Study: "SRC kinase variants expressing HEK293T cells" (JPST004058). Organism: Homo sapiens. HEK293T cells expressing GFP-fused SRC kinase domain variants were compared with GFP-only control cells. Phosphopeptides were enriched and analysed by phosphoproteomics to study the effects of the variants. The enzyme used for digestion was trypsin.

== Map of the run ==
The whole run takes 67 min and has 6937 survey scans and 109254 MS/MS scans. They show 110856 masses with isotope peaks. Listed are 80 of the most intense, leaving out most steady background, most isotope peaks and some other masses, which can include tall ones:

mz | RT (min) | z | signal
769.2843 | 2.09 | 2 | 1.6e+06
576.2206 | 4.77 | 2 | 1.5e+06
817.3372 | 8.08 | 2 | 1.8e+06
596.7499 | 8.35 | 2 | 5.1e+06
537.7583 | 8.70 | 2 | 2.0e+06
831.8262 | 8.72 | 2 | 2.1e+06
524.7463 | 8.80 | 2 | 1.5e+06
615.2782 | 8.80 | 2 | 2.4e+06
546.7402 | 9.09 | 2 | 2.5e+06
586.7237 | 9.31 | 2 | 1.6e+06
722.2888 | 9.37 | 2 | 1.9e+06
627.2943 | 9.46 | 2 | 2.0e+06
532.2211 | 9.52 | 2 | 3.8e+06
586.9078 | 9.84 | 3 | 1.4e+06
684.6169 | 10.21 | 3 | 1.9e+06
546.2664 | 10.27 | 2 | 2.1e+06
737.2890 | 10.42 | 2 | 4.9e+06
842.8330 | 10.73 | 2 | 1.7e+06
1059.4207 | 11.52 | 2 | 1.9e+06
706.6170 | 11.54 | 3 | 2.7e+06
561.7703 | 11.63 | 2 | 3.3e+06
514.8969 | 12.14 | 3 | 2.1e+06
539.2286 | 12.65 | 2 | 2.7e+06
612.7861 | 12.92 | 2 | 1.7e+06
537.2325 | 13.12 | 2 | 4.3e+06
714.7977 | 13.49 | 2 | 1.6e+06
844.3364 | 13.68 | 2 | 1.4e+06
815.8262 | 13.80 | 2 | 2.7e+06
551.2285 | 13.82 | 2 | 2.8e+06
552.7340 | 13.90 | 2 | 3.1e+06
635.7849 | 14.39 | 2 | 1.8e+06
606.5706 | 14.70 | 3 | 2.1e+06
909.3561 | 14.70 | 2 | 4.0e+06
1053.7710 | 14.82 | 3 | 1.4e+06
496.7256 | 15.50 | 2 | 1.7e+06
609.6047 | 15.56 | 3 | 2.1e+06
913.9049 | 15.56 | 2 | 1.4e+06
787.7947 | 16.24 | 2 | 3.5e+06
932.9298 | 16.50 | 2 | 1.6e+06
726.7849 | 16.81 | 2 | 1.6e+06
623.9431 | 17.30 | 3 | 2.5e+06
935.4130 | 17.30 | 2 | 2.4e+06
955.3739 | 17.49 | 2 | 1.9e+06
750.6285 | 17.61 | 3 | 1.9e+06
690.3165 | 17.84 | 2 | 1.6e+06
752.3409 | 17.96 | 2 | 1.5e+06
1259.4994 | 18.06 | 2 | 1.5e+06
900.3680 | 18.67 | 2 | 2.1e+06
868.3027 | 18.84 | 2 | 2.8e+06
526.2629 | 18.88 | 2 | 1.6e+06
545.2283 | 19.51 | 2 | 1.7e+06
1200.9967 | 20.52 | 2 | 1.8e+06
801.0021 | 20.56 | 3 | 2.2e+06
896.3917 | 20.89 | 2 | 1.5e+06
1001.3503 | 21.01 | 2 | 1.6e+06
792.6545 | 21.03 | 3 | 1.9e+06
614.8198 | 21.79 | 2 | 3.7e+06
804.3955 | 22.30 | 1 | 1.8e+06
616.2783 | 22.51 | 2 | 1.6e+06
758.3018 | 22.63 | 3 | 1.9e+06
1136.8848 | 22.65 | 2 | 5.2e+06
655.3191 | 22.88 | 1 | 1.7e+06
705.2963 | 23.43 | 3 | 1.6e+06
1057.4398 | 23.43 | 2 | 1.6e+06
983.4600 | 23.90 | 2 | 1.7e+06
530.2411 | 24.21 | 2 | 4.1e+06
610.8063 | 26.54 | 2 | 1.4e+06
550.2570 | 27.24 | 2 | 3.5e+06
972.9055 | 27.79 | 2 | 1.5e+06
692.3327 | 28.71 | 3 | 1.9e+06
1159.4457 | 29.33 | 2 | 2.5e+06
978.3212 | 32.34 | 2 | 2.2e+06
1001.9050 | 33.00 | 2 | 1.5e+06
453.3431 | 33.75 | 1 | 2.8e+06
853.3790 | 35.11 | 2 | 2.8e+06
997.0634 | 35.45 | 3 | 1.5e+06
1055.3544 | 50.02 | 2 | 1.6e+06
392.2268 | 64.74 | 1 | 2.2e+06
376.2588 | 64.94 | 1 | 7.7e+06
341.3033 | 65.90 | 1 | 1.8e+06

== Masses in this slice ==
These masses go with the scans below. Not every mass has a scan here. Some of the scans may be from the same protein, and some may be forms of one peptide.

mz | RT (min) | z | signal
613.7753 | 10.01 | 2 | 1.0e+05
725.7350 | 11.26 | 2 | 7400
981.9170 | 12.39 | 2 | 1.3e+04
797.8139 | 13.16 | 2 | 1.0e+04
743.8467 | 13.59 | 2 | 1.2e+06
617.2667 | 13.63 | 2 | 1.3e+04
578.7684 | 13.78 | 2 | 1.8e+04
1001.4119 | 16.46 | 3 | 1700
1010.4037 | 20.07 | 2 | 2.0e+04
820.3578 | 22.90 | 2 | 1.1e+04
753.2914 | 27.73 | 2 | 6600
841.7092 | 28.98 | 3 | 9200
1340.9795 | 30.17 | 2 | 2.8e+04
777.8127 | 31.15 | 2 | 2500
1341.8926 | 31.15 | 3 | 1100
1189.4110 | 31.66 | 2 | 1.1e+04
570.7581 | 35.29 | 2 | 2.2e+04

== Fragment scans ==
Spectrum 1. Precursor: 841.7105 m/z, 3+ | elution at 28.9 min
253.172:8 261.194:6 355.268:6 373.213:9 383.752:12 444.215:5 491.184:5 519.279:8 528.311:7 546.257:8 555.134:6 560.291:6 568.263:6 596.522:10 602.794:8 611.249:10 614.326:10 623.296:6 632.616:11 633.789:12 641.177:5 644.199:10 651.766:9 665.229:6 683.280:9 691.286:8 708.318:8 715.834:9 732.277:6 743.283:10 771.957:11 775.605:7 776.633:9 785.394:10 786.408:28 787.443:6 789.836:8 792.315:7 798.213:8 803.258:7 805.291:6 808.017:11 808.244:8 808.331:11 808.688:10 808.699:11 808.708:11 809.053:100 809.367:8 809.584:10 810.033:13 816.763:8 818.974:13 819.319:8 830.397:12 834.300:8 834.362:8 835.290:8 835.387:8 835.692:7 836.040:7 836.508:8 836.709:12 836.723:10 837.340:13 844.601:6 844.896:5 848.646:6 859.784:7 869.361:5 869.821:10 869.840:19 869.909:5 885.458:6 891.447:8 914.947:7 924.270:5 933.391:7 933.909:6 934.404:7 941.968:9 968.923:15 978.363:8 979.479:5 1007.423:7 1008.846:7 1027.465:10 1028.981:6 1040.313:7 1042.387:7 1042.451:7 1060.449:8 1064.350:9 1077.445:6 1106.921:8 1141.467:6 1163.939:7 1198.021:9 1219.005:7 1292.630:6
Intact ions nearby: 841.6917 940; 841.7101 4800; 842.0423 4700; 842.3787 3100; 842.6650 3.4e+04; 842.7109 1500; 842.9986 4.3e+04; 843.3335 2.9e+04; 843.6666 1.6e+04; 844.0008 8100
Ranking:
  KLEESASFESLS(ph)PSSRPAS(ph)PTR (more likely than not)
  KLEESASFESLS(ph)PSS(ph)RPASPTR (less likely)
  KLEESASFESLS(ph)PS(ph)SRPASPTR (less likely)
Positional isomers that this scan does not fully resolve.
From: Adenomatous polyposis coli protein (APC, P25054), if the peptide is right
Ion assignments, assuming the first:
- 373.21: y3
- 519.28: y10-H3PO4 2+
- 546.26: b10-NH3 2+
- 568.26: y10 2+
- 602.79: b11-NH3 2+
- 611.25: y5
- 651.77: y11 2+
- 691.29: y6-NH3
- 708.32: y6
- 809.05: prec-H3PO4 3+
- 835.69: prec-H2O 3+
- 836.04: prec-NH3 3+
- 933.39: y16 2+
- 934.40: y8-NH3
- 968.92: y17 2+
- 1141.47: y20 2+
- 1198.02: y21 2+

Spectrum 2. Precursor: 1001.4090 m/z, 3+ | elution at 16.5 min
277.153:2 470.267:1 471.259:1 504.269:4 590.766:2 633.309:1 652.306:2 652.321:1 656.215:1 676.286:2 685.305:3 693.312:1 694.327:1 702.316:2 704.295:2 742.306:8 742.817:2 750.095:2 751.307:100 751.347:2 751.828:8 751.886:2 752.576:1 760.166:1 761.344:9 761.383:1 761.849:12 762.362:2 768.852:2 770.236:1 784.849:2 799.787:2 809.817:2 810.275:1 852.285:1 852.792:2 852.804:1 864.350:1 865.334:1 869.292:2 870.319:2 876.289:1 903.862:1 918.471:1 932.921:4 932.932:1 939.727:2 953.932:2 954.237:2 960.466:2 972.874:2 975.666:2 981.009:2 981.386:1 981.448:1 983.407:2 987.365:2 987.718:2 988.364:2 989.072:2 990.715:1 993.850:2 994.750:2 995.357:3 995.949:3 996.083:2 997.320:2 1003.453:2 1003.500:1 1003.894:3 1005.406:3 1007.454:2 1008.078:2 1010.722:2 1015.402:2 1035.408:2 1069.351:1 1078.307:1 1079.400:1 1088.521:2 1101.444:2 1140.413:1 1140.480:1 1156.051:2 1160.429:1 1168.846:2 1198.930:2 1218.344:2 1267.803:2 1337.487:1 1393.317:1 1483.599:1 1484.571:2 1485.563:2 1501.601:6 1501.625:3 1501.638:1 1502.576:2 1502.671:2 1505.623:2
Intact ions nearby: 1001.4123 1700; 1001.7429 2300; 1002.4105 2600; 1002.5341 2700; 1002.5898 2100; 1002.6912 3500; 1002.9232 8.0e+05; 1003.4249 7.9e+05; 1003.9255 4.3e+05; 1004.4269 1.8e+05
Ranking:
  EFDFLVTSEEGDNESRS(ph)AGDGTDWEK picked at isotope +2 (less likely)
  EFDFLVTSEEGDNESRSAGDGT(ph)DWEK picked at isotope +2 (less likely)
  EFDFLVTSEEGDNES(ph)RSAGDGTDWEK picked at isotope +2 (less likely)
Positional isomers that this scan does not fully resolve.
From: Striatin (STRN, O43815), if the peptide is right
Ion assignments, assuming the first:
- 652.31: b5
- 865.33: y15-NH3 2+
- 994.75: prec-H2O 3+
- 1483.60: b13

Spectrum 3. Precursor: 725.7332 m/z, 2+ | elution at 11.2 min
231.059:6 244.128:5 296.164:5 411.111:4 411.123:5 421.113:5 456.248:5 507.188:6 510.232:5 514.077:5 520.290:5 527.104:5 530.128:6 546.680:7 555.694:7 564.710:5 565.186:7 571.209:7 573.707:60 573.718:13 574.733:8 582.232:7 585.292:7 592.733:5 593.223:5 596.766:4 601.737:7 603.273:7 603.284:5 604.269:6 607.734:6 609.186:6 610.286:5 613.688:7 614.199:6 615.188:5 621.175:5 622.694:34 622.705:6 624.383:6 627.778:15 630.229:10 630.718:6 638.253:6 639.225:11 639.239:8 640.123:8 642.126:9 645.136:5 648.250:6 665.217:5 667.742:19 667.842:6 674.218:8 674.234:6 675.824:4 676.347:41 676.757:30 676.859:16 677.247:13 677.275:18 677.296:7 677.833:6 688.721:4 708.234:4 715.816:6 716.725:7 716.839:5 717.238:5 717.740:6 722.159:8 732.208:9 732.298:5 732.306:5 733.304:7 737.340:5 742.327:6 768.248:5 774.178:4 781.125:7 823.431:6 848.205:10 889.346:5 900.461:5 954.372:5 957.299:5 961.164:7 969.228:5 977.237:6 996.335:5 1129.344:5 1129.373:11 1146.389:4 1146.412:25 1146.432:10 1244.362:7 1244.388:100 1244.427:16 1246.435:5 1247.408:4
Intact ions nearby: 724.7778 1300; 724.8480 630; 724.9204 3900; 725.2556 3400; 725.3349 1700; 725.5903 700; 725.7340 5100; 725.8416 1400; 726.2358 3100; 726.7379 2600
Ranking:
  KEESEES(ph)DDDMG (highly likely)
From: Large ribosomal subunit protein P2 (RPLP2, P05387) (or a close relative)
Ion assignments:
- 527.10: internal ES(ph)DD
- 565.19: b9 2+
- 573.71: b10-H3PO4 2+
- 603.27: b5
- 613.69: b10-H2O 2+
- 621.18: y6-H3PO4
- 622.69: b10 2+
- 639.23: b11-H3PO4 2+
- 716.73: prec-H2O 2+
- 732.31: b6
- 848.21: y7
- 977.24: y8
- 996.34: b8-H2O
- 1129.34: b9
- 1146.41: b10-H3PO4
- 1244.39: b10

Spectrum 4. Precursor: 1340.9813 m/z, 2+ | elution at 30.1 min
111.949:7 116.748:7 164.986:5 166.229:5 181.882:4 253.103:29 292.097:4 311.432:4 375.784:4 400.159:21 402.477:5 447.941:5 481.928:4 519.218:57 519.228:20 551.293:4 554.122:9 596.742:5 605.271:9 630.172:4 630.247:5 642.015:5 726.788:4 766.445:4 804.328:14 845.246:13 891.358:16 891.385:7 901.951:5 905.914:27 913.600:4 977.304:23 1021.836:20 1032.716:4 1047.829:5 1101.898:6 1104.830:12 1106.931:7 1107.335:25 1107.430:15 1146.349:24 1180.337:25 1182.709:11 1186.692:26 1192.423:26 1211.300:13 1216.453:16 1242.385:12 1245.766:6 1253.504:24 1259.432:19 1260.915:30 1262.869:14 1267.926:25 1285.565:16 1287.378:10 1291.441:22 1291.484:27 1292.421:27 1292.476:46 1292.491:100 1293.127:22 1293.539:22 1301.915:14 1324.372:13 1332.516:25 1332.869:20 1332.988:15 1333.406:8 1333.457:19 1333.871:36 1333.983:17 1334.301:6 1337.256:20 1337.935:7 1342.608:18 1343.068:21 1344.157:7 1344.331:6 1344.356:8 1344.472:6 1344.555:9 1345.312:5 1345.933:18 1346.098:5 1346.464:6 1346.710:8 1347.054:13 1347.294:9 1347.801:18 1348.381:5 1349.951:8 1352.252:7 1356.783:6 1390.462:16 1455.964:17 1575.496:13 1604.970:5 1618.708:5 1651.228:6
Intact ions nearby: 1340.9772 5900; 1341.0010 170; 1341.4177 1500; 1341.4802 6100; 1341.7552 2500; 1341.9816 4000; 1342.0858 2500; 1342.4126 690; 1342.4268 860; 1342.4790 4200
Ranking:
  DHFY(ph)SDDDAIEADSEGDAEPC(cam)DK (more likely than not)
  DHFYS(ph)DDDAIEADSEGDAEPC(cam)DK (less likely)
Positional isomers that this scan does not fully resolve.
From: RRP15-like protein (RRP15, Q9Y3B9)
Ion assignments, assuming the first:
- 400.16: b3
- 519.23: y4
- 630.25: y5-H2O
- 845.25: b6
- 891.36: y8
- 1107.43: y10
- 1146.35: b9
- 1259.43: b10
- 1267.93: b22 2+

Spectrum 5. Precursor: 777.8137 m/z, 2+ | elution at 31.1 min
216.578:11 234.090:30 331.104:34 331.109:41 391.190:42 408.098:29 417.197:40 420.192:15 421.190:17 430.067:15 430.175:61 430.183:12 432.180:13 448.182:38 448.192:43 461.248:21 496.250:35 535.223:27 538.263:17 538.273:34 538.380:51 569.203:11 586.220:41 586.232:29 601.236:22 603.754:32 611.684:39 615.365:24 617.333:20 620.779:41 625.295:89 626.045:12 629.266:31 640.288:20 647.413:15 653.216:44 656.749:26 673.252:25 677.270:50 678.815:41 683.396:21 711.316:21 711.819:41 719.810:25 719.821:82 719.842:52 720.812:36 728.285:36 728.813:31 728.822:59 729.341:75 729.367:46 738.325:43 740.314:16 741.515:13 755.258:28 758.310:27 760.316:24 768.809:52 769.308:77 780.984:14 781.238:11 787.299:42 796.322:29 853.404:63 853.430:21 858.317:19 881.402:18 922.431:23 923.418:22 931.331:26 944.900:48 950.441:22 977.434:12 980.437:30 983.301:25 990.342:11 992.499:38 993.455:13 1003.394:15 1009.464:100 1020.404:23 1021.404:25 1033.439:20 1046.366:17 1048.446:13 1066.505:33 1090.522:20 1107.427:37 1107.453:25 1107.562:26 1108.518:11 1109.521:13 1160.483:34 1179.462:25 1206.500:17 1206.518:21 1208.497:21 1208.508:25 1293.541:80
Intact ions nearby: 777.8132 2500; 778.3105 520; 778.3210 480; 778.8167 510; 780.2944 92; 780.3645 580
Ranking:
  C(cam)TSVSS(ph)LDSFESR (almost certain)
From: Adenomatous polyposis coli protein (APC, P25054)
Ion assignments:
- 234.09: a2
- 331.11: b3-H2O
- 391.19: y3
- 420.19: a4
- 430.18: b4-H2O
- 448.18: b4
- 535.22: b5
- 538.26: y4
- 603.75: y10 2+
- 625.30: y5
- 728.82: prec-H3PO4 2+
- 740.31: y6
- 768.81: prec-H2O 2+
- 769.31: prec-NH3 2+
- 853.40: y7
- 922.43: y8-H3PO4
- 1003.39: y8-NH3
- 1009.46: y9-H3PO4
- 1020.40: y8
- 1021.40: y8 M+1
- 1107.43: y9
- 1108.52: y10-H3PO4
- 1109.52: y10-H3PO4 M+1
- 1206.50: y10
- 1293.54: y11

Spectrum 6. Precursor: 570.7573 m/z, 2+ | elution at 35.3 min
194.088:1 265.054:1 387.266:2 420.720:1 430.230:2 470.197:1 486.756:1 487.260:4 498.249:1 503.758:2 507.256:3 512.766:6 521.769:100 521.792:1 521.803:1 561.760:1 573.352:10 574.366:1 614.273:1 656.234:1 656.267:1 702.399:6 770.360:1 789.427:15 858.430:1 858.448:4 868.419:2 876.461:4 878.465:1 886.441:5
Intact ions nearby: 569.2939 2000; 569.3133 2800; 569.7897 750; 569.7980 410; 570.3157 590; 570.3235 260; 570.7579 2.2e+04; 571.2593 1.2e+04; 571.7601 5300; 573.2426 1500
Ranking:
  S(ph)PSSEWLVR (almost certain)
From: G patch domain-containing protein 2-like (GPATCH2L, Q9NWQ4)
Ion assignments:
- 487.26: y8 2+
- 521.77: prec-H3PO4 2+
- 573.35: y4
- 656.27: b6-H3PO4
- 702.40: y5
- 789.43: y6
- 858.45: y7-H2O
- 868.42: b8-H3PO4
- 876.46: y7

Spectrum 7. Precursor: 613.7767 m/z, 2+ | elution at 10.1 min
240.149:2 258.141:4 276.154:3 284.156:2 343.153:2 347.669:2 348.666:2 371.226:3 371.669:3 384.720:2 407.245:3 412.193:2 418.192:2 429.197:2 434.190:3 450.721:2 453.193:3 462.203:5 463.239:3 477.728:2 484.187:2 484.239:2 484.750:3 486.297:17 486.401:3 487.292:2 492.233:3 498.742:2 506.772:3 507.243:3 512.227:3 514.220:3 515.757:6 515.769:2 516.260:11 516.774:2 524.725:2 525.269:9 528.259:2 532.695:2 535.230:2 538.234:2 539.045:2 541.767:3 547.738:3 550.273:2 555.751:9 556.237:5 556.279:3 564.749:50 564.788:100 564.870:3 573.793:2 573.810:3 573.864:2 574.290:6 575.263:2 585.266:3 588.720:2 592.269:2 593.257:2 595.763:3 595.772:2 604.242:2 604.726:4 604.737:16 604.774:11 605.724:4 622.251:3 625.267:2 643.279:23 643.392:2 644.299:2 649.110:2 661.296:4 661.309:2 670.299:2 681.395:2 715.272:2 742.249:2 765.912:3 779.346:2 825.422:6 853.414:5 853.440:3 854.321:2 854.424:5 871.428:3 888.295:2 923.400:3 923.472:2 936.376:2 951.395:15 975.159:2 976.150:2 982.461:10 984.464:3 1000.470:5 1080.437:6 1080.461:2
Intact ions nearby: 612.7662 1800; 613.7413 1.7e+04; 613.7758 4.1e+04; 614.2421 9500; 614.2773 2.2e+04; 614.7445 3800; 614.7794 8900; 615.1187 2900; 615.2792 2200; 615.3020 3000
Ranking:
  GSSERGS(ph)PIEK (highly likely)
From: Zinc finger transcription factor Trps1 (TRPS1, Q9UHF7)
Ion assignments:
- 258.14: y2-H2O
- 276.15: y2
- 371.23: y3-H2O
- 384.72: y7-H3PO4 2+
- 486.30: y4
- 564.79: prec-H3PO4 2+
- 585.27: y10 2+
- 604.77: prec-H2O 2+
- 643.28: b7-H3PO4
- 853.41: b9-H3PO4
- 923.40: a9
- 951.40: b9
- 982.46: b10-H3PO4
- 1080.44: b10

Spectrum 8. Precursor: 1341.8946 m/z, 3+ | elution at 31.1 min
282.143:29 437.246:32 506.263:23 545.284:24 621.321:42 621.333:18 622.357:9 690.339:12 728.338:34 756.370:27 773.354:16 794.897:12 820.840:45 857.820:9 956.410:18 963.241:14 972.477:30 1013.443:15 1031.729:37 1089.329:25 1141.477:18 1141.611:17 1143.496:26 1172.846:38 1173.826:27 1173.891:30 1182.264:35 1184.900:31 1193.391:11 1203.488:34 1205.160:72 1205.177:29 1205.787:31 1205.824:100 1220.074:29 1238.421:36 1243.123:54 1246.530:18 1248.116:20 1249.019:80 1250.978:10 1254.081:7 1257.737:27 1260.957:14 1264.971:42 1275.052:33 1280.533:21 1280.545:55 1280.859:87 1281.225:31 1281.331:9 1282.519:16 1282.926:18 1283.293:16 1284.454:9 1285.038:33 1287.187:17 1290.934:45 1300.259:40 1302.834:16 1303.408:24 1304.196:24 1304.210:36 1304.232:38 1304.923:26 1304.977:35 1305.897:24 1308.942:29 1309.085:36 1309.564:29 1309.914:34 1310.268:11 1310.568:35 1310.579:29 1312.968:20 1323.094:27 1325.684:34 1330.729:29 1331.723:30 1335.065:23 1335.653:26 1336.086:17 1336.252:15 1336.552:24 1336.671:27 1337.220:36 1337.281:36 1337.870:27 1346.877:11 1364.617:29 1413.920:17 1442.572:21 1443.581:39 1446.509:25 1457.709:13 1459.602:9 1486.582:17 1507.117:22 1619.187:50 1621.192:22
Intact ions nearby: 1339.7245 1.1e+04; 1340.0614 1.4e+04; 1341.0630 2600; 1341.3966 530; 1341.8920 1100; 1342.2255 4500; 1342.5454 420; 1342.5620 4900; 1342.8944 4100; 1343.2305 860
Ranking:
  (ac)-AAPEPLS(ph)PAGGAGEEAPEEDEDEAEAEDPERPNAGAGGGR (highly likely)
From: MPN domain-containing protein (MPND, Q8N594)
Ion assignments:
- 282.14: b3
- 545.28: y7
- 621.32: b6
- 690.34: b7-H3PO4
- 756.37: y9
- 956.41: b9
- 972.48: b11-H3PO4
- 1013.44: b10
- 1141.48: b12
- 1249.02: y24 2+
- 1280.53: y38 3+
- 1280.86: y38 3+ M+1
- 1304.21: y39 3+
- 1364.62: y14-H2O

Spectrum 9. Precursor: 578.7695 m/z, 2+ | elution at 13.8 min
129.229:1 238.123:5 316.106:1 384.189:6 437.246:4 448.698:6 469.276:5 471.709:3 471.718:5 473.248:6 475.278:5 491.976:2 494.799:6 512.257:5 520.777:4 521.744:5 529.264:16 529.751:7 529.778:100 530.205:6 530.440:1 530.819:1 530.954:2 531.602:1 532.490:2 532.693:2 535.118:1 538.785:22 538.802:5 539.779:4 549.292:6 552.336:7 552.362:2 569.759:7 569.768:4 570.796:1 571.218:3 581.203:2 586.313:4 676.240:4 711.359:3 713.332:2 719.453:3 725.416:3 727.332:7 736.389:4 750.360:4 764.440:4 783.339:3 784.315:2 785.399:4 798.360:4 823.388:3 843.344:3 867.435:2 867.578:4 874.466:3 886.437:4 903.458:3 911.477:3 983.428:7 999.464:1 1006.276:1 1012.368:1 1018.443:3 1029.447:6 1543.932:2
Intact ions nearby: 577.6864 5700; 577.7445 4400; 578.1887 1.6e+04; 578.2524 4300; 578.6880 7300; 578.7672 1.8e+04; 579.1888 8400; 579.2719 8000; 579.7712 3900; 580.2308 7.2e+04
Ranking:
  MGQLRGS(ph)ATR (less likely)
  MGQLRGSAT(ph)R (less likely)
Positional isomers that this scan does not fully resolve.
From: Casein kinase I isoform epsilon (CSNK1E, P49674), if the peptide is right
Ion assignments, assuming the first:
- 473.25: y5-H3PO4
- 529.78: prec-H3PO4 2+
- 569.76: prec-H2O 2+
- 571.22: y5
- 586.31: b5
- 727.33: y6
- 823.39: y7-NH3

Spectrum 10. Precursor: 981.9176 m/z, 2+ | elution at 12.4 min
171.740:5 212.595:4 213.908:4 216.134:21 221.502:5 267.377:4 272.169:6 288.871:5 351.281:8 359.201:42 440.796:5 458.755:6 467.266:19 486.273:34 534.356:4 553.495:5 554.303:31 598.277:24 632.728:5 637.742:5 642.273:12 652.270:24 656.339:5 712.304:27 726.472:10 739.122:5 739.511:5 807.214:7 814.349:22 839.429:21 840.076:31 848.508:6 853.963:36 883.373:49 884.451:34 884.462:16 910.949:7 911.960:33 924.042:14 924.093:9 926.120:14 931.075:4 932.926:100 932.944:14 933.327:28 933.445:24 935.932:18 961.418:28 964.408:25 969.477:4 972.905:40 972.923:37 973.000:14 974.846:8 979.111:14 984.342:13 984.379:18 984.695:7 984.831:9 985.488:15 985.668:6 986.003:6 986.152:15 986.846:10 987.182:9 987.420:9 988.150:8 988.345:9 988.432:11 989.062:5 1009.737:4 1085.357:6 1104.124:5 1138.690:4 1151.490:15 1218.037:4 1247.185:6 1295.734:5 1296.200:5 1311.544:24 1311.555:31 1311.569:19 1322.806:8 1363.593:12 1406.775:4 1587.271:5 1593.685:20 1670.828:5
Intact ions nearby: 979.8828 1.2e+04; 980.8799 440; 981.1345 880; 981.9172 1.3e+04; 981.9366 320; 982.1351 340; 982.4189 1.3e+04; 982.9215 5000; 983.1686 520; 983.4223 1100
Ranking:
  T(ph)PASKSPSEGQTATTS(ph)PR (less likely)
  T(ph)PASKSPSEGQTATT(ph)SPR (less likely)
  T(ph)PASKSPS(ph)EGQTATTSPR (less likely)
Positional isomers that this scan does not fully resolve.
From: Adenomatous polyposis coli protein (APC, P25054), if the peptide is right
Ion assignments, assuming the first:
- 272.17: y2
- 467.27: b5-H3PO4
- 554.30: b6-H3PO4
- 652.27: b6
- 712.30: y6
- 932.93: prec-H3PO4 2+
- 972.91: prec-H2O 2+
- 1311.56: y12
- 1593.69: b16-H3PO4

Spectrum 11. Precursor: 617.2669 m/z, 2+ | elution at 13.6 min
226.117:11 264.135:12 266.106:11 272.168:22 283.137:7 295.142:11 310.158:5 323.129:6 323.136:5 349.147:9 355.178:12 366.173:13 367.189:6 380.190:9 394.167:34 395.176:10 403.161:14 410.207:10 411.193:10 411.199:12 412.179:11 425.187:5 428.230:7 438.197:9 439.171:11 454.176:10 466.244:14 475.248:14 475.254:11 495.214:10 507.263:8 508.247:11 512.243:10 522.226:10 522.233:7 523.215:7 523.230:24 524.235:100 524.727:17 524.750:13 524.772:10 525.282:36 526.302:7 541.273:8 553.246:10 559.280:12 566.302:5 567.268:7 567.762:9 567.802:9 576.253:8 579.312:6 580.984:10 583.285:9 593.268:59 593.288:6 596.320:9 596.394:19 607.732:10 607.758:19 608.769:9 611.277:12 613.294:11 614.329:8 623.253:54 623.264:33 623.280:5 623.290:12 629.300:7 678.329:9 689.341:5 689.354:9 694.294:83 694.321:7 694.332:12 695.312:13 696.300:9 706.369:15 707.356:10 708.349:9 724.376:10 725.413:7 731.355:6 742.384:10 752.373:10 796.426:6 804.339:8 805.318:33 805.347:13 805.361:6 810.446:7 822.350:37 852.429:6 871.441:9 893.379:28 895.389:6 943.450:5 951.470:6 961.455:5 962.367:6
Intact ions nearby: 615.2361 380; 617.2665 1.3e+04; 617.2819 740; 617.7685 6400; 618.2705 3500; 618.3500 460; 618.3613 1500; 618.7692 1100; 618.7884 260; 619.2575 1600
Ranking:
  EGPGAQAPSS(ph)PR (highly likely)
  EGPGAQAPS(ph)SPR (less likely)
Positional isomers that this scan does not fully resolve.
From: Alpha-taxilin (TXLNA, P40222)
Ion assignments, assuming the first:
- 226.12: internal PGA
- 272.17: y2
- 283.14: internal GPGA
- 323.14: b4-H2O
- 394.17: b5-H2O
- 403.16: y7-NH3 2+
- 412.18: b5
- 428.23: y4-H3PO4
- 438.20: y8-H2O 2+
- 439.17: y3
- 475.25: y10-H3PO4 2+
- 522.23: b6-H2O
- 523.22: b6-NH3
- 524.24: y10 2+
- 525.28: y5-H3PO4
- 583.29: a7
- 593.27: b7-H2O
- 596.32: y6-H3PO4
- 611.28: b7
- 623.25: y5
- 694.29: y6
- 724.38: y7-H3PO4
- 804.34: y7-H2O
- 805.32: y7-NH3
- 822.35: y7
- 852.43: y9-H3PO4
- 893.38: y8
- 961.46: b11-H3PO4
- 962.37: b10

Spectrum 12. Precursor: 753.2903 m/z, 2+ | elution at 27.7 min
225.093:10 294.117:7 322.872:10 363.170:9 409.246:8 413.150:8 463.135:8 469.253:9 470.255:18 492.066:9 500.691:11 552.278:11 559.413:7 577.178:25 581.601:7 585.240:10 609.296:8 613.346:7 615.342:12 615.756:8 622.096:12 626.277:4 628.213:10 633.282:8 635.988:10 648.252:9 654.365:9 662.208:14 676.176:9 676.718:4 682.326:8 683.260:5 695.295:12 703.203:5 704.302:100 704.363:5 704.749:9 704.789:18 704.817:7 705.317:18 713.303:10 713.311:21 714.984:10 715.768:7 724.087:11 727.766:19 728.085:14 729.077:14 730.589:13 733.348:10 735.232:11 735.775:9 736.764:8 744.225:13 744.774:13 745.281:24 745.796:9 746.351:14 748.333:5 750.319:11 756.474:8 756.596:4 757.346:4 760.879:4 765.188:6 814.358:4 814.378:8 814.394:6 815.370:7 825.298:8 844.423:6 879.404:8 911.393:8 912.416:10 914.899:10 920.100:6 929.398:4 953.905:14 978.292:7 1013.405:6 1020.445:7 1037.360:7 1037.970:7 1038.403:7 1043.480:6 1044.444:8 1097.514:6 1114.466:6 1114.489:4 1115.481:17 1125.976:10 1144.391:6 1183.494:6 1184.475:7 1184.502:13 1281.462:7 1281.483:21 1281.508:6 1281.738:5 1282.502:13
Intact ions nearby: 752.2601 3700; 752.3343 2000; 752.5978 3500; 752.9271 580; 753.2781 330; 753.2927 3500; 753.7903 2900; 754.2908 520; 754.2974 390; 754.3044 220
Ranking:
  SHS(ph)ANDSEEFFR (highly likely)
From: Uncharacterized protein KIAA0930 (KIAA0930, Q6ICG6)
Ion assignments:
- 294.12: b3-H3PO4
- 463.14: b4
- 469.25: y3
- 577.18: b5
- 704.30: prec-H3PO4 2+
- 744.77: prec-NH3 2+
- 814.38: y6
- 911.39: y7-H2O
- 929.40: y7
- 1114.49: y9
- 1183.49: y10-H3PO4
- 1281.48: y10

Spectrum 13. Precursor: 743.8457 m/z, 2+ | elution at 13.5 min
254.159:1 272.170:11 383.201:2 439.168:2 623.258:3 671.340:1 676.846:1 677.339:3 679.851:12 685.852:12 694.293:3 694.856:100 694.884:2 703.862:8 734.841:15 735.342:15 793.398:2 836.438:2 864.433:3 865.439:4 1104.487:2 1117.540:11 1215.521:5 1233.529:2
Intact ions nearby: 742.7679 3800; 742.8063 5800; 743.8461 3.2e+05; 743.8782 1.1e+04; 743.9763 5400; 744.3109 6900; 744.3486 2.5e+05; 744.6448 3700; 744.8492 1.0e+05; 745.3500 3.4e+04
Relative to scan 11, this peptide measures about 253.16 Da heavier. Shared peaks include that scan's y2, y3, y5 and y6. Moved by the same mass: that scan's b7 to 864.43 (b9 here), b10 to 1215.52 (b12 here).
Ranking:
  RPEGPGAQAPSS(ph)PR (highly likely)
From: Alpha-taxilin (TXLNA, P40222)
Ion assignments:
- 254.16: b2
- 272.17: y2
- 383.20: b3
- 439.17: y3
- 623.26: y5
- 694.29: y6
- 694.86: prec-H3PO4 2+
- 734.84: prec-H2O 2+
- 735.34: prec-NH3 2+
- 793.40: b8
- 836.44: a9
- 864.43: b9
- 1104.49: y11
- 1117.54: b12-H3PO4
- 1215.52: b12
- 1233.53: y12

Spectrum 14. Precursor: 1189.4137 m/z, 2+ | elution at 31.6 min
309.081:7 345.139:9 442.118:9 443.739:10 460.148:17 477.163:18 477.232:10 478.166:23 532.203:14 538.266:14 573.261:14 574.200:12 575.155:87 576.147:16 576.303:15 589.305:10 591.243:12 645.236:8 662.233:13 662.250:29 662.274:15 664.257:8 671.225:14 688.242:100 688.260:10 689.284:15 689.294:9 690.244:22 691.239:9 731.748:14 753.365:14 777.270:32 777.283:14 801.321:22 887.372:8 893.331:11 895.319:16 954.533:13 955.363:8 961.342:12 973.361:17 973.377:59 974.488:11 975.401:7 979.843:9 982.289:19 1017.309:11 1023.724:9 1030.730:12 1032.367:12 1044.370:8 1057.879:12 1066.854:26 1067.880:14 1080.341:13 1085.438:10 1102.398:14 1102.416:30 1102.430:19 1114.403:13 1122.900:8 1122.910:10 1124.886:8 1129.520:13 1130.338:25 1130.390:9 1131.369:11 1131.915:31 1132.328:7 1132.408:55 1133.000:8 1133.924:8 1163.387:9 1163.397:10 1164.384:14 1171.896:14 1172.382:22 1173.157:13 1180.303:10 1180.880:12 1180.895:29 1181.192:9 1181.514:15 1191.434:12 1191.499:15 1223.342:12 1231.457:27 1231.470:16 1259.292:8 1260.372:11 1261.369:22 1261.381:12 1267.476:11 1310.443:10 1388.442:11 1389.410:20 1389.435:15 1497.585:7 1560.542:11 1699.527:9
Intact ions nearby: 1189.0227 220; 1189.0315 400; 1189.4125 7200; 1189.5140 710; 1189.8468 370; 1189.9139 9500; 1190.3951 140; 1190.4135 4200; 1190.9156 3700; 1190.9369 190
Ranking: no confident match

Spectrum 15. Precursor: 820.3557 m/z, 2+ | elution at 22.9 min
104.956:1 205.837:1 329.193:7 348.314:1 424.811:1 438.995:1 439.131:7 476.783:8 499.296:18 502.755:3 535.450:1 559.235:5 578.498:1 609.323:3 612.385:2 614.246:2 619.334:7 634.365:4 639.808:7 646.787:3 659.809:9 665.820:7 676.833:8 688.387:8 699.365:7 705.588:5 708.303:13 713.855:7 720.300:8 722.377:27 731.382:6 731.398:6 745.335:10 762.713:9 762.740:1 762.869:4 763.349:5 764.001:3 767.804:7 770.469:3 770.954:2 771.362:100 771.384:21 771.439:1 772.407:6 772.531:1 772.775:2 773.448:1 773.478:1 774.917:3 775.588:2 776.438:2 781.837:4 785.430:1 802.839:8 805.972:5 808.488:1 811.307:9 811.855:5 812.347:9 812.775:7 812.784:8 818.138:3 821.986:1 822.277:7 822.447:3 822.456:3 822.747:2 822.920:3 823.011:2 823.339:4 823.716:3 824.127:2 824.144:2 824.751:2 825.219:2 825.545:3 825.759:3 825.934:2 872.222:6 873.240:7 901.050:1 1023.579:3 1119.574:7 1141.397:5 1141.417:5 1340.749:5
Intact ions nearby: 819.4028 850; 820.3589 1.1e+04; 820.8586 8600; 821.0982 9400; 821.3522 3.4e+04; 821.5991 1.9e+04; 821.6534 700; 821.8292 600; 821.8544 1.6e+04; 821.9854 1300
Ranking:
  S(ph)HSES(ph)PSRLPINR (more likely than not)
  SHS(ph)ES(ph)PSRLPINR (less likely)
  S(ph)HSESPS(ph)RLPINR (less likely)
Positional isomers that this scan does not fully resolve.
From: Adenomatous polyposis coli protein (APC, P25054)
Ion assignments, assuming the first:
- 476.78: y8 2+
- 499.30: y4
- 612.39: y5
- 619.33: y11-H3PO4 2+
- 659.81: y11-NH3 2+
- 771.36: prec-H3PO4 2+
- 811.86: prec-NH3 2+
- 872.22: b7
- 1119.57: y9
- 1141.42: b9

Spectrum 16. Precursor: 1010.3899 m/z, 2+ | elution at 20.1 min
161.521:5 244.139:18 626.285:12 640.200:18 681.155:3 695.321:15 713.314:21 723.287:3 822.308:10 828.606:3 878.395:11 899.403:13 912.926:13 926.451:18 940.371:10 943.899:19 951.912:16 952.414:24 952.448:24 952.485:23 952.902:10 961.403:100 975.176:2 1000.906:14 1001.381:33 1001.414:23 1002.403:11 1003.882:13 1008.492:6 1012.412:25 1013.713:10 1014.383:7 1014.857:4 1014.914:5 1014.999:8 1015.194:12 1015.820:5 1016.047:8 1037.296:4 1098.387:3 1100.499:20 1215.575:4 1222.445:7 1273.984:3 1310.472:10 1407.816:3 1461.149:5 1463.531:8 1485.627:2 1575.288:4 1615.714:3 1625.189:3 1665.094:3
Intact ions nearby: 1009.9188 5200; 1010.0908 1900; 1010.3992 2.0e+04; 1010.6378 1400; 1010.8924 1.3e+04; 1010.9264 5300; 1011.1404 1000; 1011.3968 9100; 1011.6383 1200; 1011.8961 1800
Ranking:
  RSS(ph)NDS(ph)LNSVSSSDGYGK (less likely)
  RS(ph)SNDS(ph)LNSVSSSDGYGK (less likely)
  RSS(ph)NDSLNS(ph)VSSSDGYGK (less likely)
  RS(ph)S(ph)NDSLNSVSSSDGYGK (less likely)
Positional isomers that this scan does not fully resolve.
From: Adenomatous polyposis coli protein (APC, P25054), if the peptide is right
Ion assignments, assuming the first:
- 244.14: b2
- 626.29: y6
- 640.20: b5
- 713.31: y7
- 822.31: b7-H3PO4
- 899.40: y9
- 961.40: prec-H3PO4 2+
- 1001.38: prec-H2O 2+
- 1100.50: y11
- 1463.53: b13-H2O

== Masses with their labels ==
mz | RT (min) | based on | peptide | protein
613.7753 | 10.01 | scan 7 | GSSERGS(ph)PIEK | TRPS1
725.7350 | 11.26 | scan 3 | KEESEES(ph)DDDMG | RPLP2 (or a close relative)
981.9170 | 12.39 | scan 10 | T(ph)PASKSPSEGQTATTS(ph)PR (only a guess) | APC, if the peptide is right
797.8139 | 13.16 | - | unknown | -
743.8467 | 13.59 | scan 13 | RPEGPGAQAPSS(ph)PR | TXLNA
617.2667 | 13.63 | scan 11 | EGPGAQAPSS(ph)PR (site uncertain) | TXLNA
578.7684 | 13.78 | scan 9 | MGQLRGS(ph)ATR (only a guess) | CSNK1E, if the peptide is right
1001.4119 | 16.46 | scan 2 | EFDFLVTSEEGDNESRS(ph)AGDGTDWEK picked at isotope +2 (only a guess) | STRN, if the peptide is right
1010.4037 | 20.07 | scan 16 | RSS(ph)NDS(ph)LNSVSSSDGYGK (only a guess) | APC, if the peptide is right
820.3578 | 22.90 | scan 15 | S(ph)HSES(ph)PSRLPINR (site uncertain) | APC
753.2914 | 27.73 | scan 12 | SHS(ph)ANDSEEFFR | KIAA0930
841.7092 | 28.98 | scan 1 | KLEESASFESLS(ph)PSSRPAS(ph)PTR (uncertain) | APC, if the peptide is right
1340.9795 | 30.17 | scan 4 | DHFY(ph)SDDDAIEADSEGDAEPC(cam)DK (site uncertain) | RRP15
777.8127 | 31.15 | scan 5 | C(cam)TSVSS(ph)LDSFESR | APC
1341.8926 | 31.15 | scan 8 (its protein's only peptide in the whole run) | (ac)-AAPEPLS(ph)PAGGAGEEAPEEDEDEAEAEDPERPNAGAGGGR | MPND (rests on one peptide)
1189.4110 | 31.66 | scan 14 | unknown | -
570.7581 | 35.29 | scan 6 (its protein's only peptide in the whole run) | S(ph)PSSEWLVR | GPATCH2L (rests on one peptide)

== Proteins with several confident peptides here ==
- Scans 5 and 15: 2 peptides of Adenomatous polyposis coli protein (APC, P25054). These scans cover residues 1387-1399 and 2531-2543 of its 2843 residues. Scans 1, 10 and 16 may belong here too.
- Scans 11 and 13: 2 peptides of Alpha-taxilin (TXLNA, P40222). These scans cover residues 504-517 of its 546 residues.